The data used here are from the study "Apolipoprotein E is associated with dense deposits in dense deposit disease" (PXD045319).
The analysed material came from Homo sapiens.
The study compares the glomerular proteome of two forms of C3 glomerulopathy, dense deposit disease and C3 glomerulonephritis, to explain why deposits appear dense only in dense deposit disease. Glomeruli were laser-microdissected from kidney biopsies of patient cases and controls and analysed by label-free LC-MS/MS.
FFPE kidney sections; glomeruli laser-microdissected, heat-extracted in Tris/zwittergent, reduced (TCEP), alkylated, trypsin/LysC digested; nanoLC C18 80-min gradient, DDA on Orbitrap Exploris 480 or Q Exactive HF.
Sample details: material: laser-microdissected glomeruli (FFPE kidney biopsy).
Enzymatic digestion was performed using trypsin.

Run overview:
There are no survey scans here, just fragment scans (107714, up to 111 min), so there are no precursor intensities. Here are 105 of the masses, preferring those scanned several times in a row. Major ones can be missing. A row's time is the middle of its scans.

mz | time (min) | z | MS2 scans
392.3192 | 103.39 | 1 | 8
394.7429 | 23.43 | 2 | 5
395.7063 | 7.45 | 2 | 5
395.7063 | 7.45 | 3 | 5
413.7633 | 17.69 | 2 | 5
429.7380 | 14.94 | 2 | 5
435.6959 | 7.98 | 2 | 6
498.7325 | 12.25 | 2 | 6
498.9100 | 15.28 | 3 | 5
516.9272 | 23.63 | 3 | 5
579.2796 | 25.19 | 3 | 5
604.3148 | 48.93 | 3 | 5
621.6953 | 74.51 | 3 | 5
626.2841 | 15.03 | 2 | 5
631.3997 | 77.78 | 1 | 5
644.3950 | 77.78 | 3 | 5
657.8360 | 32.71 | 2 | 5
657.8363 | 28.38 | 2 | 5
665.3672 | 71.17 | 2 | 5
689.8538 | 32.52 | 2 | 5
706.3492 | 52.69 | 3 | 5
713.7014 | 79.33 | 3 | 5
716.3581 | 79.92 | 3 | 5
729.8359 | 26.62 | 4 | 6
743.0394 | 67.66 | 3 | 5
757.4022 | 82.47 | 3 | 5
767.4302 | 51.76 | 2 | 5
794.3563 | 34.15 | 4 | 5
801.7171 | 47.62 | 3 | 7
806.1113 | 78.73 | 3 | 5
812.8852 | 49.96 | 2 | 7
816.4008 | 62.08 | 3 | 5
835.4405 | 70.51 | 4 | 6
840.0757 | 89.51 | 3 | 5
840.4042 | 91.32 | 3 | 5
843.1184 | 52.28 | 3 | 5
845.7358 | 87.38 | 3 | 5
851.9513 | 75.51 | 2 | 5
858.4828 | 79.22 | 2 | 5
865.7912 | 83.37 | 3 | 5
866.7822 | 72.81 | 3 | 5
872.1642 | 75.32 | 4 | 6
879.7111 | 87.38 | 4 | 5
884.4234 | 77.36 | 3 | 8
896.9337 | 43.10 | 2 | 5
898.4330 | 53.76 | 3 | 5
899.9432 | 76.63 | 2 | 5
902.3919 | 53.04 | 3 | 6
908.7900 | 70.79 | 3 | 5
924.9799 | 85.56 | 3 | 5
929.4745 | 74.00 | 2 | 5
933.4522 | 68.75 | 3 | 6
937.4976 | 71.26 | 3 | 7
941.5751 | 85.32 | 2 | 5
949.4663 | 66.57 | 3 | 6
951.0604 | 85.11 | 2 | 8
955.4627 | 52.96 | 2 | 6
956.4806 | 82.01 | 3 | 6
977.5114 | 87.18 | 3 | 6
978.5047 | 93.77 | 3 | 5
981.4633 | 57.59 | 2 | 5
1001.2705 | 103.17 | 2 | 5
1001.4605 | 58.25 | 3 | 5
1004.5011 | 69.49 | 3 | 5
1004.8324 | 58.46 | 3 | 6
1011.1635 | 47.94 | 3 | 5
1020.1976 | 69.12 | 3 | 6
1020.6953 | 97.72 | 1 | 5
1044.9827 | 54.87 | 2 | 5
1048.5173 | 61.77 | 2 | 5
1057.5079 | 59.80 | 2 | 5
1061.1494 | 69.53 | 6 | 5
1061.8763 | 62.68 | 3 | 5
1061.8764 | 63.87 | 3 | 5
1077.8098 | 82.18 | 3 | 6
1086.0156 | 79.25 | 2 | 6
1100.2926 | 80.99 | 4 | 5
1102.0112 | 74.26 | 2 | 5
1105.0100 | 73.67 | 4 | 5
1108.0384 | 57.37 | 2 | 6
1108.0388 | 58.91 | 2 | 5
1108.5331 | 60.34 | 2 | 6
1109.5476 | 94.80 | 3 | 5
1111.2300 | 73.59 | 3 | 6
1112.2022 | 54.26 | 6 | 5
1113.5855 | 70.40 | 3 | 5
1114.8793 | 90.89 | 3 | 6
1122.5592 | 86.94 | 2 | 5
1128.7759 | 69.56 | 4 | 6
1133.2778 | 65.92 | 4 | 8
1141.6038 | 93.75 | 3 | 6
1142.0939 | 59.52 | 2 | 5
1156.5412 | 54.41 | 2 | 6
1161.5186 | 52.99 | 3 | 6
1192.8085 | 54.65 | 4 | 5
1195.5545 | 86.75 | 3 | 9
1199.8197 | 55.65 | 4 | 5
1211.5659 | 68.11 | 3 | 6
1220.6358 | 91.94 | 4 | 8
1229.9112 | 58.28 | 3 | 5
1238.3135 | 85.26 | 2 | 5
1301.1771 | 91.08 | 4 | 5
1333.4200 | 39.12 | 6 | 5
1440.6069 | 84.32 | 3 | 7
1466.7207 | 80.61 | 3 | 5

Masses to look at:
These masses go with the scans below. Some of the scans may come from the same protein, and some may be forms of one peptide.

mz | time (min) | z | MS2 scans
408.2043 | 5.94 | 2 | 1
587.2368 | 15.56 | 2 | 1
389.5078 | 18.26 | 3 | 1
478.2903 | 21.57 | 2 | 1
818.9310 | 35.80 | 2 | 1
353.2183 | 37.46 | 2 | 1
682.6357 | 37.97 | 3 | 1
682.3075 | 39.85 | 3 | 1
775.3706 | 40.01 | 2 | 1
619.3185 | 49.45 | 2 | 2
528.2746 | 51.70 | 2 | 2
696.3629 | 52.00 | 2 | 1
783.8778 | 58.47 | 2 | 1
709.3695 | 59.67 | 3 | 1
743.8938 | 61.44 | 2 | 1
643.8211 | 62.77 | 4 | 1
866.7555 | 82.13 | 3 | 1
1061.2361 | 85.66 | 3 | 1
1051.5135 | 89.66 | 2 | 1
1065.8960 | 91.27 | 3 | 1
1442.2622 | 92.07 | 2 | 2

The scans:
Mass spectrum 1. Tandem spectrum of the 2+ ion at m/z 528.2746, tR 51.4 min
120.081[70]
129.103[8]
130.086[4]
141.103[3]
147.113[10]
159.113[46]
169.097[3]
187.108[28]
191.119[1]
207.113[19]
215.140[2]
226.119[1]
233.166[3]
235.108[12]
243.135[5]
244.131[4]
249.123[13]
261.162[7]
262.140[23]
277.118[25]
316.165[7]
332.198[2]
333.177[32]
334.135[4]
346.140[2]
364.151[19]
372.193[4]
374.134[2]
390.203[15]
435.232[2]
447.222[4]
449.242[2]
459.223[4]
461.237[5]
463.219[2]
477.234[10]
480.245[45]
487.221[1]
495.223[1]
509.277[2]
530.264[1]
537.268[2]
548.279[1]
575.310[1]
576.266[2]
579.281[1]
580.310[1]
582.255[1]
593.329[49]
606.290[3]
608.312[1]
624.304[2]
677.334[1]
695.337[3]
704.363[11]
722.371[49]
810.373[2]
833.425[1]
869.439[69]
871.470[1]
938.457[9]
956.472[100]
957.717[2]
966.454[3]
Peaks accounted for: y1 (147.113), y2 (262.140), y3 (333.177), y4 (480.245), y5 (593.329), y6 (722.371), y7 (869.439), y8 (956.472), b2 (187.108), b4 (463.219), y1-18 (129.103), y1-17 (130.086), y2-18 (244.131), y6-18 (704.363), y8-18 (938.457), b2-18 (169.097), b3-18 (316.165), a2 (159.113), int SF-28 (207.113), int EL-28 (215.140), int LF-28 (233.166), int SF (235.108), int EL (243.135), int FE-28 (249.123), int LF (261.162), int FE (277.118), int LFA (332.198), int SFE-18 (346.140), int SFE (364.151), int FEL-18 (372.193), int FEL (390.203), int LFAD (447.222), int ELFA (461.237), int SFEL (477.234), int FELF (537.268), immonium F (120.081)
Proposed peptides:
- VSFELFADK 99%
From: Peptidyl-prolyl cis-trans isomerase A (PPIA, P62937)

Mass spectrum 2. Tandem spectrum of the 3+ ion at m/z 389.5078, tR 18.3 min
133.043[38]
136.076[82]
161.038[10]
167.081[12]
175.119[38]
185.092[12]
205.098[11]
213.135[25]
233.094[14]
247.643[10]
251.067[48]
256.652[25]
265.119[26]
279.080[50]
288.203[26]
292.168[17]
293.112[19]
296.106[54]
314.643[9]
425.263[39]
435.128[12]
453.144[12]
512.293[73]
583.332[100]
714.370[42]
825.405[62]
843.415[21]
Peaks accounted for: y1 (175.119), y2 (288.203), y3 (425.263), y3^2 (213.135), y4 (512.293), y4^2 (256.652), y5 (583.332), y5^2 (292.168), y6 (714.370), y7 (843.415), b3 (453.144), y4-18^2 (247.643), y7-18 (825.405), b3-18 (435.128), a1 (133.043), a2 (296.106), int YE-28 (265.119), int YE (293.112), immonium Y (136.076)
Proposed peptides:
- C[Carbamidomethyl]YEMASHLR 99%
From: Profilin-1 (PFN1, P07737)

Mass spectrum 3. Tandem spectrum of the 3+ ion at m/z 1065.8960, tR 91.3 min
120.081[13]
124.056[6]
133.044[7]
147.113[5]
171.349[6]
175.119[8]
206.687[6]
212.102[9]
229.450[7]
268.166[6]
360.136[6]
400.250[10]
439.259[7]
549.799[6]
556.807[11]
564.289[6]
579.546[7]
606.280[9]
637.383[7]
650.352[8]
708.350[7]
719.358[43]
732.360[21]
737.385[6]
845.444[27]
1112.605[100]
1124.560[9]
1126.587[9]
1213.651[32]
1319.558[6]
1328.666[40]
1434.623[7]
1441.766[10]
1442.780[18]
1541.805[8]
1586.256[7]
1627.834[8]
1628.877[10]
Peaks accounted for: y1 (175.119), y6 (732.360), y7 (845.444), y10 (1112.605), y10^2 (556.807), y11 (1213.651), y12 (1328.666), y13 (1441.766), y15 (1627.834), b5 (606.280), b6 (719.358), b10 (1126.587), int PN (212.102), int PGI (268.166), int C[Carbamidomethyl]AQ (360.136), int PNPVLE (650.352), immonium F (120.081), immonium C(cam) (133.044)
Proposed peptides:
- FVC[Carbamidomethyl]AQLPNPVLESISVIDTPGILSGEK[Formyl]QR 40%
From: EH domain-containing protein 3 (EHD3, Q9NZN3), if the peptide is right

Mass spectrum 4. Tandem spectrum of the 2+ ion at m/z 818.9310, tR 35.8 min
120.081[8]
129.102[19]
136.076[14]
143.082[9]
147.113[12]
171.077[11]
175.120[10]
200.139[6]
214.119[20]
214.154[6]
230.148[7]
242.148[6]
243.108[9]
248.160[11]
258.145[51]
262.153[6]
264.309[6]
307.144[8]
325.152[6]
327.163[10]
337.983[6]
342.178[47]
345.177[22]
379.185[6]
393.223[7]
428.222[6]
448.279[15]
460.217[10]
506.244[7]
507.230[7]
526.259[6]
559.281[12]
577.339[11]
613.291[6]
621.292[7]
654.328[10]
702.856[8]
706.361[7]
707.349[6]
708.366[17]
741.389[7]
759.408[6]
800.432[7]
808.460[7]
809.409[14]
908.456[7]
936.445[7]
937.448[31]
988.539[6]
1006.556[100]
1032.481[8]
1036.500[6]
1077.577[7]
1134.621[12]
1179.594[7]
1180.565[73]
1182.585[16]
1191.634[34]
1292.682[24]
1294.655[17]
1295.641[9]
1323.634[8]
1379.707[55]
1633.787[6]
Peaks accounted for: y1 (147.113), y2 (248.160), y4 (448.279), y7 (808.460), y9 (1006.556), y10 (1077.577), y11 (1134.621), y12 (1191.634), y13 (1292.682), y14 (1379.707), b2 (258.145), b3 (345.177), y1-18 (129.102), y9-18 (988.539), y15-18^2 (759.408), b3-18 (327.163), b4-18 (428.222), b7-18 (613.291), a2 (230.148), int NV (214.119), int PTFN (460.217), immonium F (120.081)
Proposed peptides:
- TK[Formyl]STGGAPTFNVTVTK 90%
From: Profilin-1 (PFN1, P07737)

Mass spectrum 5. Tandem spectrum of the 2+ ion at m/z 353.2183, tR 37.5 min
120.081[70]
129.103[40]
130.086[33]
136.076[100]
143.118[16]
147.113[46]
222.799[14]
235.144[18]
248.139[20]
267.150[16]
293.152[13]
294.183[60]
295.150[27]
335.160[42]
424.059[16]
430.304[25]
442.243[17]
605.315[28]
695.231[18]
Peaks accounted for: no ion series assigned
Proposed peptides: unidentified

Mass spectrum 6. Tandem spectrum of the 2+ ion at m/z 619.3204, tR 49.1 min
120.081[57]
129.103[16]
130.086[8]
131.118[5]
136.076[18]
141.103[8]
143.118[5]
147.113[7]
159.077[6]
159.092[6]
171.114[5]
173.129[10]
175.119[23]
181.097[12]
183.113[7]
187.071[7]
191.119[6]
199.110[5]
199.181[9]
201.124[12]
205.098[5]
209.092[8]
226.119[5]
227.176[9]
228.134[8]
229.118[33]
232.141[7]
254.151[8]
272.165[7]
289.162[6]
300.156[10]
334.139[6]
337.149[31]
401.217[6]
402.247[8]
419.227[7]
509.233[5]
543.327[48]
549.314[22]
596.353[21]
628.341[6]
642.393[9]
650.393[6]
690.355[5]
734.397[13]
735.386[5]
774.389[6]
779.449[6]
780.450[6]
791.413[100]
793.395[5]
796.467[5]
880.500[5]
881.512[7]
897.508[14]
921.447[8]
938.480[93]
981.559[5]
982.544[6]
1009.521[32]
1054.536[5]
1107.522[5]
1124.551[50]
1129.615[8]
Peaks accounted for: y1 (175.119), y2 (289.162), y3 (402.247), y4 (549.314), y6 (734.397), y7 (791.413), y8 (938.480), y9 (1009.521), y10 (1124.551), b2 (229.118), b3 (300.156), y7-17 (774.389), y8-17 (921.447), y10-17 (1107.522), a2 (201.124), a3 (272.165), int N[Deamidated]A-28 (159.077), int N[Deamidated]A (187.071), int FG (205.098), int LN (228.134), int N[Deamidated]AF (334.139), immonium F (120.081)
Proposed peptides:
- LN[Deamidated]AFGNAFLNR 99%
From: EH domain-containing protein 3 (EHD3, Q9NZN3) (or a close relative)

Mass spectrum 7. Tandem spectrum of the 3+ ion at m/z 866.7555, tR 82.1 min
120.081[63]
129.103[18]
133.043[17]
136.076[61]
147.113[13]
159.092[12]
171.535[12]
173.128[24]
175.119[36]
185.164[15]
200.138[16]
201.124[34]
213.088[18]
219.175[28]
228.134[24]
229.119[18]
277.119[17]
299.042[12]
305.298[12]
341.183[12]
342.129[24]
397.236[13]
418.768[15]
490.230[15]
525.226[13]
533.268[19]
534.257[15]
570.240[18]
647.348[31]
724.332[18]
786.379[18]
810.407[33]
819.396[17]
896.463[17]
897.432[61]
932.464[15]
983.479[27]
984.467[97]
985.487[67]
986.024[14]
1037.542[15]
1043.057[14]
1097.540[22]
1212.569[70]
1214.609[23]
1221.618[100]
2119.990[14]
Peaks accounted for: y1 (175.119), y4 (534.257), y5 (647.348), y6 (810.407), y7 (897.432), y8 (984.467), y9 (1097.540), y10 (1212.569), b2 (277.119), b4 (490.230), b7 (819.396), b8 (932.464), int IS-28 (173.128), int NI-28 (200.138), int IS (201.124), int PD (213.088), int NI (228.134), int EV (229.119), int PDE (342.129), int PDEID (570.240), immonium F (120.081), immonium Y (136.076)
Proposed peptides:
- FEVNISELPDEIDISSYIEQ[Deamidated]TR 90%
From: Spliceosome RNA helicase DDX39B (DDX39B, Q13838)

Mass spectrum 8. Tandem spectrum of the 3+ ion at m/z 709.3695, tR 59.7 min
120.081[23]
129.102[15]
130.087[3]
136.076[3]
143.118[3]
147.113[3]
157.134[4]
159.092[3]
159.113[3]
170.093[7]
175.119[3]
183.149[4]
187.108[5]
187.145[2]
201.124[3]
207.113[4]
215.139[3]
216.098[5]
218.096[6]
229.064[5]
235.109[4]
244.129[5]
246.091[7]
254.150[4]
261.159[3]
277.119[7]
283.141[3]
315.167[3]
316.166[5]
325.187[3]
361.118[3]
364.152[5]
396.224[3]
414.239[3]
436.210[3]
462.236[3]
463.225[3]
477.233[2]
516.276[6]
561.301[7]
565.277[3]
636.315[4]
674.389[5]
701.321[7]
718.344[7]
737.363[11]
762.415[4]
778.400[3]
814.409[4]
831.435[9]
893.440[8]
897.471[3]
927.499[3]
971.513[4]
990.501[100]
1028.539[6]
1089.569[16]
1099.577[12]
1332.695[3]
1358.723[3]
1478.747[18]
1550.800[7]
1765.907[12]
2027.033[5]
Relative to scan 1, the neutral mass is about 1070.55 Da heavier. Recurring here: scan 1's b2 and b4. Shifted by that mass: that scan's y2 to 1332.695 (y11 here), y4 to 1550.800 (y13 here), y8 to 2027.033 (y17 here).
Peaks accounted for: y1 (175.119), y4 (565.277), y4^2 (283.141), y5 (636.315), y6 (737.363), y7 (893.440), y8 (990.501), y9 (1089.569), y11 (1332.695), y13 (1550.800), y17 (2027.033), b2 (187.108), b4 (463.225), b3-18 (316.166), a2 (159.113), int SF-28 (207.113), int SF (235.109), int DK (244.129), int PK[Formyl] (254.150), int LF (261.159), int FE (277.119), int ADK (315.167), int SFE (364.152), int ADKV (414.239), int FADK (462.236), int SFEL (477.233), immonium F (120.081)
Proposed peptides:
- VSFELFADKVPK[Formyl]TAENFR 90%
From: Peptidyl-prolyl cis-trans isomerase A (PPIA, P62937)

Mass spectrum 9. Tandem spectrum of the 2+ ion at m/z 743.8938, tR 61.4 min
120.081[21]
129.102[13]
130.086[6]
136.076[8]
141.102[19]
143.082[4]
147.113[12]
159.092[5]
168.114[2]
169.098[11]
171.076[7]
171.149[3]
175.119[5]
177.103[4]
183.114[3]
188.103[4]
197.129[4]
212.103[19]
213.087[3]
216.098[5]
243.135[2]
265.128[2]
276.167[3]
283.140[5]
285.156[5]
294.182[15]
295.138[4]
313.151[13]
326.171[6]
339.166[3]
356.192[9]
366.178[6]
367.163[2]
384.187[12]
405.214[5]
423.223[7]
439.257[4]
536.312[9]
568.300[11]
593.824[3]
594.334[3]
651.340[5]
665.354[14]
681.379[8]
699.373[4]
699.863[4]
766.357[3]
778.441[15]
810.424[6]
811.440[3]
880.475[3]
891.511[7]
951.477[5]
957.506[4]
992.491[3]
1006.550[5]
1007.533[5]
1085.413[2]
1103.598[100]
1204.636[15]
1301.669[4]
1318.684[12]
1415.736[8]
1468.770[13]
Peaks accounted for: y1 (147.113), y2 (294.182), y3 (423.223), y4 (536.312), y5 (665.354), y6 (778.441), y7 (891.511), y8 (1006.550), y9 (1103.598), y10 (1204.636), y11 (1318.684), y12 (1415.736), b2 (169.098), b3 (283.140), b4 (384.187), b9 (951.477), y1-18 (129.102), y1-17 (130.086), y3-18 (405.214), y10-18^2 (593.824), y11-17 (1301.669), y11-17^2 (651.340), y12-18^2 (699.373), y12-17^2 (699.863), b3-18 (265.128), b4-18 (366.178), b4-17 (367.163), a2 (141.102), a4 (356.192), int NT-28 (188.103), int PN (212.103), int PD (213.087), int NT (216.098), int LE (243.135), int PNT-18 (295.138), int PNT (313.151), int PDI (326.171), int PDIL (439.257), int PDILE (568.300), int PDILEI (681.379), immonium F (120.081)
Proposed peptides:
- APNTPDILEIEFK 99%
From: Argininosuccinate synthase (ASS1, P00966)

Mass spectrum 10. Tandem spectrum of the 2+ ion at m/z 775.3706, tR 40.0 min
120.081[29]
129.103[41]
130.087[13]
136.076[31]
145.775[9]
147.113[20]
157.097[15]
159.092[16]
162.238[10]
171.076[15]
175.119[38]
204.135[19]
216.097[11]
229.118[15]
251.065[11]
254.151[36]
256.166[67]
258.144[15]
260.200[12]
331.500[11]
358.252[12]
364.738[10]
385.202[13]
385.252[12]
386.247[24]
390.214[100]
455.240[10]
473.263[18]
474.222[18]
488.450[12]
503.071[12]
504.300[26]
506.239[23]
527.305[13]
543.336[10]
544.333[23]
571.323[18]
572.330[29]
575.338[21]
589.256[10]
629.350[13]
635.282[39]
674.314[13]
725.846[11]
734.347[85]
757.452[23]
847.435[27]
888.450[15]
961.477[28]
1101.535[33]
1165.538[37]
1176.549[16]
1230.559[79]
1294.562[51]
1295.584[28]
Peaks accounted for: y1 (175.119), y4 (506.239), y5 (635.282), y6 (734.347), y7 (847.435), y8 (961.477), y10 (1165.538), y11 (1294.562), y12^2 (725.846), b2 (256.166), b3 (385.202), b5 (589.256), y10-64 (1101.535)
Proposed peptides:
- VK[Formyl]EGM[Oxidation]NIVEAMER 80%
- [Formyl]-VKEGM[Oxidation]NIVEAMER 10%
The site of the modification is ambiguous.
From: Peptidyl-prolyl cis-trans isomerase A (PPIA, P62937)

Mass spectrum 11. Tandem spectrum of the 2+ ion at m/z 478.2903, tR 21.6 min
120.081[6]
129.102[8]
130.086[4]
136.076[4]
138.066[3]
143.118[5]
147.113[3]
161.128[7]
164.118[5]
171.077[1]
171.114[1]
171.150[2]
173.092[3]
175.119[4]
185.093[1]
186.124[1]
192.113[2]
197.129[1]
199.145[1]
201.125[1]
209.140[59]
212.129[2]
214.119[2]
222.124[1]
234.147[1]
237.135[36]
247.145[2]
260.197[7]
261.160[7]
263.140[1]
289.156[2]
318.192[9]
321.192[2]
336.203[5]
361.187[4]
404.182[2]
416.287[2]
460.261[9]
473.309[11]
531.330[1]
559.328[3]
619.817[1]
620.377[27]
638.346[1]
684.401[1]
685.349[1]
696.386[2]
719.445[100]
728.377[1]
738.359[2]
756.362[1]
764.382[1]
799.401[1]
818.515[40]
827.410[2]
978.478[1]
Peaks accounted for: y1 (147.113), y3 (416.287), y4 (473.309), y5 (620.377), y6 (719.445), y7 (818.515), b2 (237.135), b3 (336.203), y1-18 (129.102), y1-17 (130.086), b3-18 (318.192), a2 (209.140), int VV-28 (171.150), int VV (199.145), int VF (247.145), immonium F (120.081), immonium K(ac) (143.118)
Proposed peptides:
- HVVFGK[Acetyl]VK 90%
From: Peptidyl-prolyl cis-trans isomerase A (PPIA, P62937)

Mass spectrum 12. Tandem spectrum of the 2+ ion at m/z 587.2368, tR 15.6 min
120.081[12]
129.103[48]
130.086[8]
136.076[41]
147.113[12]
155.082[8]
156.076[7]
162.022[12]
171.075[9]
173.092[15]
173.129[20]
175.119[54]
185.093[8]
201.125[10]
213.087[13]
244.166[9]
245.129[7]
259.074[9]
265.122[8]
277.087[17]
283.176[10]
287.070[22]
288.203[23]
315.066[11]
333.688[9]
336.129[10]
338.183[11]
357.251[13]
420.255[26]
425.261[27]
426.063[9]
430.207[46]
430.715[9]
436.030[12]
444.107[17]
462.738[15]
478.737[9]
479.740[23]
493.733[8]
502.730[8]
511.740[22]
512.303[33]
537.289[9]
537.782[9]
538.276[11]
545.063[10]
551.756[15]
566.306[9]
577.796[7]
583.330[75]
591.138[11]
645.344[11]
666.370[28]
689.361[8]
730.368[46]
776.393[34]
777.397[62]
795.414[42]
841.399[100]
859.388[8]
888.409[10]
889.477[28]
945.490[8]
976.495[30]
Relative to scan 2, the neutral mass is about 6.96 Da heavier. Shared peaks include scan 2's y1, y2, y3 and y5.
Peaks accounted for: y1 (175.119), y2 (288.203), y3 (425.261), y5 (583.330), y6 (730.368), y7^2 (430.207), y8^2 (511.740), b2 (315.066), b3 (444.107), b4 (591.138), y5-17 (566.306), y6-64 (666.370), y7-64 (795.414), y7-18 (841.399), y8-64^2 (479.740), y8-18^2 (502.730), a2 (287.070), int EM[Oxidation]-18 (259.074), int EM[Oxidation] (277.087), int SHL (338.183), immonium Y (136.076)
Proposed peptides:
- C[Trioxidation]YEM[Oxidation]ASHLR 90%
From: Profilin-1 (PFN1, P07737)

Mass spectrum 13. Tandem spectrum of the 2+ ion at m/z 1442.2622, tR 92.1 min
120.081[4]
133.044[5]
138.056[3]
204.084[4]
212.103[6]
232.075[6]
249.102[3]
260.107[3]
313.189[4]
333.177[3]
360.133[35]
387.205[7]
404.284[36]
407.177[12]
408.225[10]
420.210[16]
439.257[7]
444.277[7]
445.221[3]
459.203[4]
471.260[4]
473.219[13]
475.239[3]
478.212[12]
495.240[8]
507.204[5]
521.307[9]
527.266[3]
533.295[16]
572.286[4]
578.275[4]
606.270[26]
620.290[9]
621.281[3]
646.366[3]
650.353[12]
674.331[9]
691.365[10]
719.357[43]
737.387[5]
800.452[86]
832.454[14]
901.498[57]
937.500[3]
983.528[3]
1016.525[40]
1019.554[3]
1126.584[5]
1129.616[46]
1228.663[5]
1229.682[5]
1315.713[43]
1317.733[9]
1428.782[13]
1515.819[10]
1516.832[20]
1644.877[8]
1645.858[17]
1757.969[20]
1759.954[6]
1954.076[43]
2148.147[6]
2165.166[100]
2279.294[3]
Peaks accounted for: y3 (333.177), y4 (420.210), y5 (533.295), y6 (646.366), y8 (800.452), y9 (901.498), y10 (1016.525), y11 (1129.616), y12 (1228.663), y13 (1315.713), y14 (1428.782), y15 (1515.819), y16 (1644.877), y17 (1757.969), y19 (1954.076), y21 (2165.166), b3 (407.177), b4 (478.212), b5 (606.270), b6 (719.357), b10 (1126.584), y21-17 (2148.147), a5 (578.275), a6 (691.365), int PN (212.103), int C[Carbamidomethyl]A (232.075), int VC[Carbamidomethyl] (260.107), int AQL (313.189), int C[Carbamidomethyl]AQ (360.133), int PNPV (408.225), int PVLE (439.257), int VC[Carbamidomethyl]AQ (459.203), int C[Carbamidomethyl]AQL (473.219), int PNPVL (521.307), int PNPVLE (650.353), immonium F (120.081), immonium C(cam) (133.044)
Proposed peptides:
- FVC[Carbamidomethyl]AQLPNPVLESISVIDTPGILSGEK 99%
From: EH domain-containing protein 3 (EHD3, Q9NZN3)

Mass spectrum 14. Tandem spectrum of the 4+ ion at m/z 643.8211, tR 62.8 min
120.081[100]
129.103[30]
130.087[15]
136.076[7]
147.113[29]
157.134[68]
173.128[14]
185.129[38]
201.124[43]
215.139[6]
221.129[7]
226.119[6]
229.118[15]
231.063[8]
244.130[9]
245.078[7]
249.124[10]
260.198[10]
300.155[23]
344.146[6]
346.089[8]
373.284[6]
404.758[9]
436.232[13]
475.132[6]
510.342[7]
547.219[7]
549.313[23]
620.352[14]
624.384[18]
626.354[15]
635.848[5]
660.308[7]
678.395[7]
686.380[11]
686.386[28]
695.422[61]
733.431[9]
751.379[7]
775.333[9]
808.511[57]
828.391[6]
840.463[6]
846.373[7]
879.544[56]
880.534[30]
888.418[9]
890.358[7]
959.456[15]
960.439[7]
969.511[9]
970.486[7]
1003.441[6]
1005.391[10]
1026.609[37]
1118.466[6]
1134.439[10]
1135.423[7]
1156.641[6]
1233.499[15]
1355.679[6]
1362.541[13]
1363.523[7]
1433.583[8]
Peaks accounted for: y1 (147.113), y2 (260.198), y3 (373.284), y4 (510.342), y5 (624.384), y6 (695.422), y7 (808.511), y7^2 (404.758), y8 (879.544), y9 (1026.609), y11^2 (635.848), b2 (185.129), b3 (300.155), b9 (959.456), y1-18 (129.103), y1-17 (130.087), y6-17 (678.395), a2 (157.134), int DI-28 (201.124), int DI (229.118), int DD (231.063), int DK (244.130), int DE (245.078), int DID (344.146), int DDD (346.089), int LANH (436.232), int DDDE (475.132), immonium F (120.081)
Proposed peptides:
- LADIDKDGMLDDDEFALANHLIK 99%
From: EH domain-containing protein 3 (EHD3, Q9NZN3)

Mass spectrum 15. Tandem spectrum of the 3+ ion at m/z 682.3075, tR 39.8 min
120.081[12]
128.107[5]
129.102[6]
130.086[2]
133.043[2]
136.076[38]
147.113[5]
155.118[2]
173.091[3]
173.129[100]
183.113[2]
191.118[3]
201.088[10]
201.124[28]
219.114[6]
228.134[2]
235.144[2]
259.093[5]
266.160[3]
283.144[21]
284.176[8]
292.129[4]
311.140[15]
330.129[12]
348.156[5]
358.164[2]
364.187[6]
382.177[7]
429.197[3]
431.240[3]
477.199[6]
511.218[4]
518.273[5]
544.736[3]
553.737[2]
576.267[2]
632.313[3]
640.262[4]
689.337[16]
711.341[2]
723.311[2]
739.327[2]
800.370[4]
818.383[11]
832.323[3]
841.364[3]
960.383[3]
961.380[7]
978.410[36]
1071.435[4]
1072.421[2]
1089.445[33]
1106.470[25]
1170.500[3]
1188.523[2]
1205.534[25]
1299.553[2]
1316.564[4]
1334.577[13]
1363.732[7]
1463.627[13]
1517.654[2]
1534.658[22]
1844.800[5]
Peaks accounted for: y1 (147.113), y2 (284.176), y3 (431.240), y4 (518.273), y5 (632.313), y6 (689.337), y7 (818.383), y8 (978.410), y9 (1106.470), y9^2 (553.737), y10 (1205.534), y11 (1334.577), y12 (1463.627), y13 (1534.658), y14^2 (841.364), y15 (1844.800), b2 (201.124), b3 (364.187), b6 (711.341), y1-18 (129.102), y1-17 (130.086), y2-18 (266.160), y7-18 (800.370), y8-17 (961.380), y9-17 (1089.445), y9-18^2 (544.736), y10-17 (1188.523), y11-18 (1316.564), y12-18^2 (723.311), y13-17 (1517.654), b2-18 (183.113), a2 (173.129), int AE-28 (173.091), int FA-28 (191.118), int AE (201.088), int FA (219.114), int VQ (228.134), int EE (259.093), int YF-28 (283.144), int YF (311.140), int AEE (330.129), int FAE (348.156), int EEV (358.164), int YFA (382.177), int AEEV (429.197), int FAEE (477.199), int YFAE (511.218), immonium F (120.081), immonium C(cam) (133.043), immonium Y (136.076)
Proposed peptides:
- TVYFAEEVQC[Carbamidomethyl]EGNSFHK 99%
From: Cysteine and glycine-rich protein 1 (CSRP1, P21291)

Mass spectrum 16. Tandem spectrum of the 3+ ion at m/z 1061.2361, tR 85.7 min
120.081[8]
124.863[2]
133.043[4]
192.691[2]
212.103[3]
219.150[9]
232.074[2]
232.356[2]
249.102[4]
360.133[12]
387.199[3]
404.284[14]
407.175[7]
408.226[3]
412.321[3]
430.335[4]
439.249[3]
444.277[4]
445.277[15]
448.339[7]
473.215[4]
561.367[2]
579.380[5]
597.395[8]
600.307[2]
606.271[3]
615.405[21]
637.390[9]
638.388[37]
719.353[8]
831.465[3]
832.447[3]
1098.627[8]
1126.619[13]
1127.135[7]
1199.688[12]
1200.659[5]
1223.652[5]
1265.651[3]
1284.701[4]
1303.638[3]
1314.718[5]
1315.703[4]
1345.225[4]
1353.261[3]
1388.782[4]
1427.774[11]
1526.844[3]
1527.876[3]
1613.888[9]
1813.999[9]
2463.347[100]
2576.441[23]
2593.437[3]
Peaks accounted for: y7 (831.465), y10 (1098.627), y11 (1199.688), y12 (1314.718), y13 (1427.774), y14 (1526.844), y15 (1613.888), y17 (1813.999), y21^2 (1126.619), y23 (2463.347), y24 (2576.441), b3 (407.175), b5 (606.271), b6 (719.353), y23-17^2 (1223.652), a2 (219.150), int PN (212.103), int C[Carbamidomethyl]A (232.074), int C[Carbamidomethyl]AQ (360.133), int PNPV (408.226), int C[Carbamidomethyl]AQL (473.215), immonium F (120.081), immonium C(cam) (133.043)
Proposed peptides:
- FVC[Carbamidomethyl]AQLPNPVLESISVIDTPGILSGEK[Methyl]QR 30%
- FVC[Carbamidomethyl]AQLPNPVLESISVIDTPGILSGE[Methyl]KQR 10%
The site of the modification is ambiguous.
From: EH domain-containing protein 3 (EHD3, Q9NZN3), if the peptide is right

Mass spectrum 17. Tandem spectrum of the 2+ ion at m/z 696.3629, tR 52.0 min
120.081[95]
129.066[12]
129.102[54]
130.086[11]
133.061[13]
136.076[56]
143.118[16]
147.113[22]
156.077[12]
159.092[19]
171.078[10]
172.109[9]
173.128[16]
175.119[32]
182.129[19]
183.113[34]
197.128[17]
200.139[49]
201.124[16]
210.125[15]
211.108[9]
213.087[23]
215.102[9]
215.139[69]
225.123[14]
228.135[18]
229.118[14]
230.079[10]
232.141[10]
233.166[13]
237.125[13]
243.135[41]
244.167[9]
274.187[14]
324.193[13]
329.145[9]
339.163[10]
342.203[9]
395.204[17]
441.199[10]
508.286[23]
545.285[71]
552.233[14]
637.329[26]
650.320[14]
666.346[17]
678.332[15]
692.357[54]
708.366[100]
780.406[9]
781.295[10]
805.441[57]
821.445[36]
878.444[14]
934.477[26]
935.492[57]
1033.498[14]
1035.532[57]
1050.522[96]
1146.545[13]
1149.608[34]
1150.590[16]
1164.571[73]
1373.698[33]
Peaks accounted for: y1 (175.119), y2 (232.141), y3 (395.204), y4 (508.286), y5 (637.329), y6 (708.366), y7 (821.445), y8 (935.492), y9 (1050.522), b2 (243.135), b3 (342.203), y9-17 (1033.498), b2-18 (225.123), b3-18 (324.193), b6-18 (666.346), a2 (215.139), int VN[Deamidated]N (329.145), immonium Y (136.076)
Proposed peptides:
- ELVN[Deamidated]NLAEIYGR 98%
From: EH domain-containing protein 3 (EHD3, Q9NZN3)

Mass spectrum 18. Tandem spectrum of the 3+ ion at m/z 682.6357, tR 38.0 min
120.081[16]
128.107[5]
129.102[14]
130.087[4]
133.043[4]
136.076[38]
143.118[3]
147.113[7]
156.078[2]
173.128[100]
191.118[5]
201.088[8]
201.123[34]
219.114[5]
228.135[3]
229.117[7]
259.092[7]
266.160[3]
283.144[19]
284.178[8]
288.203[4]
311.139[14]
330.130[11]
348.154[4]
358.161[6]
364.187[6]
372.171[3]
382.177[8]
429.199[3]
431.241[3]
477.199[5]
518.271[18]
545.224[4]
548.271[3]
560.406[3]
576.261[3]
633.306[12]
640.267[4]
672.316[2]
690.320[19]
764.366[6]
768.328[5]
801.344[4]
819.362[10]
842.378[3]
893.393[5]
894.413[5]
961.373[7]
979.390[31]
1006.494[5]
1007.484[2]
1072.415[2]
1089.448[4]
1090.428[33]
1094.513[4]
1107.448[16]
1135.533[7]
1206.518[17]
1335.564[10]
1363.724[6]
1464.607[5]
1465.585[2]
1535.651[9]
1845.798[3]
Against scan 15, this peptide measures about 0.98 Da heavier. Shared peaks include that scan's b2, b3, y1, y3 and y4. Moved by the same mass: scan 15's y5 to 633.306, y6 to 690.320, y7 to 819.362, y8 to 979.390, y9 to 1107.448.
Peaks accounted for: y1 (147.113), y3 (431.241), y4 (518.271), y5 (633.306), y6 (690.320), y7 (819.362), y8 (979.390), y9 (1107.448), y10 (1206.518), y11 (1335.564), y12 (1464.607), y13 (1535.651), y13^2 (768.328), y15 (1845.798), b2 (201.123), b3 (364.187), y1-18 (129.102), y1-17 (130.087), y2-18 (266.160), y6-18 (672.316), y7-18 (801.344), y8-18 (961.373), y9-18 (1089.448), y9-17 (1090.428), y9-18^2 (545.224), a2 (173.128), int FA-28 (191.118), int AE (201.088), int FA (219.114), int VQ (228.135), int EV (229.117), int EE (259.092), int YF-28 (283.144), int YF (311.139), int AEE (330.130), int FAE (348.154), int EEV (358.161), int YFA (382.177), int AEEV (429.199), int FAEE (477.199), immonium F (120.081), immonium C(cam) (133.043), immonium Y (136.076)
Proposed peptides:
- TVYFAEEVQC[Carbamidomethyl]EGN[Deamidated]SFHK 99%
From: Cysteine and glycine-rich protein 1 (CSRP1, P21291)

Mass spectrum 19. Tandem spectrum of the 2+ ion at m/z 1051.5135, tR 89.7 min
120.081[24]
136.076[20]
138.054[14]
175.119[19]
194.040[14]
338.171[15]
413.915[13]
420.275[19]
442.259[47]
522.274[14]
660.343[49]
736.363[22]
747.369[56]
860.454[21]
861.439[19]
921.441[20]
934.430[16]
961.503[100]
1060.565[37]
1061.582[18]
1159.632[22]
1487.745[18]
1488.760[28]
Peaks accounted for: y1 (175.119), y6 (660.343), y7 (747.369), y8 (860.454), y9 (961.503), y10 (1060.565), y11 (1159.632), y14 (1487.745), y10-17^2 (522.274), y14 M+1 (1488.760)
Proposed peptides:
- EATPDTPAC[Carbamidomethyl]VVTLSGNQSVR 90%
From: ATP-dependent 6-phosphofructokinase, liver type (PFKL, P17858)

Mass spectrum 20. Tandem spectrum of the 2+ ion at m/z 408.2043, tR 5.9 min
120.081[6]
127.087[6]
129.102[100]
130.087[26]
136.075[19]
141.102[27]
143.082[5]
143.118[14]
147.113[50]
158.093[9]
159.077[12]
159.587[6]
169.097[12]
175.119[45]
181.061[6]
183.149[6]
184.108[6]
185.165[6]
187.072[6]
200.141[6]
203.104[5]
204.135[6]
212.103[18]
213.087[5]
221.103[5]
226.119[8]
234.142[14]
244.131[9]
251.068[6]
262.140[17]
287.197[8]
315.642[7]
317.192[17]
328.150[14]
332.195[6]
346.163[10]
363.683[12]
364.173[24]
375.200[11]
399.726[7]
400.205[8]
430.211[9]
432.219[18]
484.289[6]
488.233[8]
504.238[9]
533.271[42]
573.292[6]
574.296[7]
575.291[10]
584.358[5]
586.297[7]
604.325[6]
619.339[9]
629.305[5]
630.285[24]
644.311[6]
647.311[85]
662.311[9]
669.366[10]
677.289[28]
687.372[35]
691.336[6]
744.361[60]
Peaks accounted for: y1 (175.119), y3 (317.192), y4 (432.219), y5 (533.271), y6 (647.311), y7 (744.361), b2 (169.097), y1-17 (158.093), y6-18 (629.305), y6-17 (630.285), y6-17^2 (315.642), y7-18^2 (363.683), y7-17^2 (364.173), a2 (141.102)
Proposed peptides:
- APNTDAAR 99%
From: Zinc finger protein 185 (ZNF185, O15231)

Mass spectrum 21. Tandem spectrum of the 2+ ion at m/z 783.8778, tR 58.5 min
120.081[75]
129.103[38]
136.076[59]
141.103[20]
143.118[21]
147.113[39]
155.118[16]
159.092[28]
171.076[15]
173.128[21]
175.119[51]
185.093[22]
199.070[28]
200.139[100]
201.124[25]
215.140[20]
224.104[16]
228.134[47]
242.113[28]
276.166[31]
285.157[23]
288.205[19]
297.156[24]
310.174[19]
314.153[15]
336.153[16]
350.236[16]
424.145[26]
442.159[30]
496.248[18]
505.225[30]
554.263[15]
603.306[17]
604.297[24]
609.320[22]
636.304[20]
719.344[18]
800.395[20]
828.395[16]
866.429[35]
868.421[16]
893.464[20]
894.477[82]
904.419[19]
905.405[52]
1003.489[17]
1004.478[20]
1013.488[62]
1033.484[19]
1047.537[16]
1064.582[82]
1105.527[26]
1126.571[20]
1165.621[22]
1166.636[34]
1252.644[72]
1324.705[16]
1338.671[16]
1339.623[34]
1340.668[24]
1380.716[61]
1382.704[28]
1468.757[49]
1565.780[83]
Peaks accounted for: y1 (147.113), y5 (505.225), y6 (604.297), y8 (905.405), y9 (1004.478), y10 (1105.527), y12 (1339.623), b2 (228.134), y1-18 (129.103), b3-18 (297.156), a2 (200.139), immonium F (120.081), immonium W (159.092)
Proposed peptides:
- NISFTVWDVGGQ[Deamidated]DK 90%
From: ADP-ribosylation factor 1 (ARF1, P84077) (or a close relative)

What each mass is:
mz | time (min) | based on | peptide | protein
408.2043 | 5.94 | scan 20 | APNTDAAR | ZNF185
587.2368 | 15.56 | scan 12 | C[Trioxidation]YEM[Oxidation]ASHLR | PFN1
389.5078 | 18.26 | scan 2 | C[Carbamidomethyl]YEMASHLR | PFN1
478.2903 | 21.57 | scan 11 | HVVFGK[Acetyl]VK | PPIA
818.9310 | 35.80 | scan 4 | TK[Formyl]STGGAPTFNVTVTK | PFN1
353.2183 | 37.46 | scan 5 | unknown | -
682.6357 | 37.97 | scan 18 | TVYFAEEVQC[Carbamidomethyl]EGN[Deamidated]SFHK | CSRP1
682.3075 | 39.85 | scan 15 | TVYFAEEVQC[Carbamidomethyl]EGNSFHK | CSRP1
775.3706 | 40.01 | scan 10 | VK[Formyl]EGM[Oxidation]NIVEAMER (site uncertain) | PPIA
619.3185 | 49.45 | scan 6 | LN[Deamidated]AFGNAFLNR | EHD3 (or a close relative)
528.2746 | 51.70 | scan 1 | VSFELFADK | PPIA
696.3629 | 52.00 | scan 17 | ELVN[Deamidated]NLAEIYGR | EHD3
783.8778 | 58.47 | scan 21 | NISFTVWDVGGQ[Deamidated]DK | ARF1 (or a close relative)
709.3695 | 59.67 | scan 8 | VSFELFADKVPK[Formyl]TAENFR | PPIA
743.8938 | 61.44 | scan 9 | APNTPDILEIEFK | ASS1
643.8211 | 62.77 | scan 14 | LADIDKDGMLDDDEFALANHLIK | EHD3
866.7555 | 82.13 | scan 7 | FEVNISELPDEIDISSYIEQ[Deamidated]TR | DDX39B
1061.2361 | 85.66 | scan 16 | FVC[Carbamidomethyl]AQLPNPVLESISVIDTPGILSGEK[Methyl]QR (only a guess) | EHD3, if the peptide is right
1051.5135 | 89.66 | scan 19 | EATPDTPAC[Carbamidomethyl]VVTLSGNQSVR | PFKL
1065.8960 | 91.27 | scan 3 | FVC[Carbamidomethyl]AQLPNPVLESISVIDTPGILSGEK[Formyl]QR (only a guess) | EHD3, if the peptide is right
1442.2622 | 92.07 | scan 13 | FVC[Carbamidomethyl]AQLPNPVLESISVIDTPGILSGEK | EHD3

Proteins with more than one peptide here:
- Scans 1, 8, 10 and 11: 4 peptides of Peptidyl-prolyl cis-trans isomerase A (PPIA, P62937). These scans cover residues 20-37 and 126-144 of its 165 residues.
- Scans 2, 4 and 12: 2 peptides of Profilin-1 (PFN1, P07737). These scans cover residues 90-105 and 128-136 of its 140 residues.
- Scans 6, 13, 14 and 17: 4 peptides of EH domain-containing protein 3 (EHD3, Q9NZN3). These scans cover residues 125-162, 330-341 and 487-509 of its 535 residues. 1 of the peptides could also come from a close relative. Scans 3 and 16 may belong here too.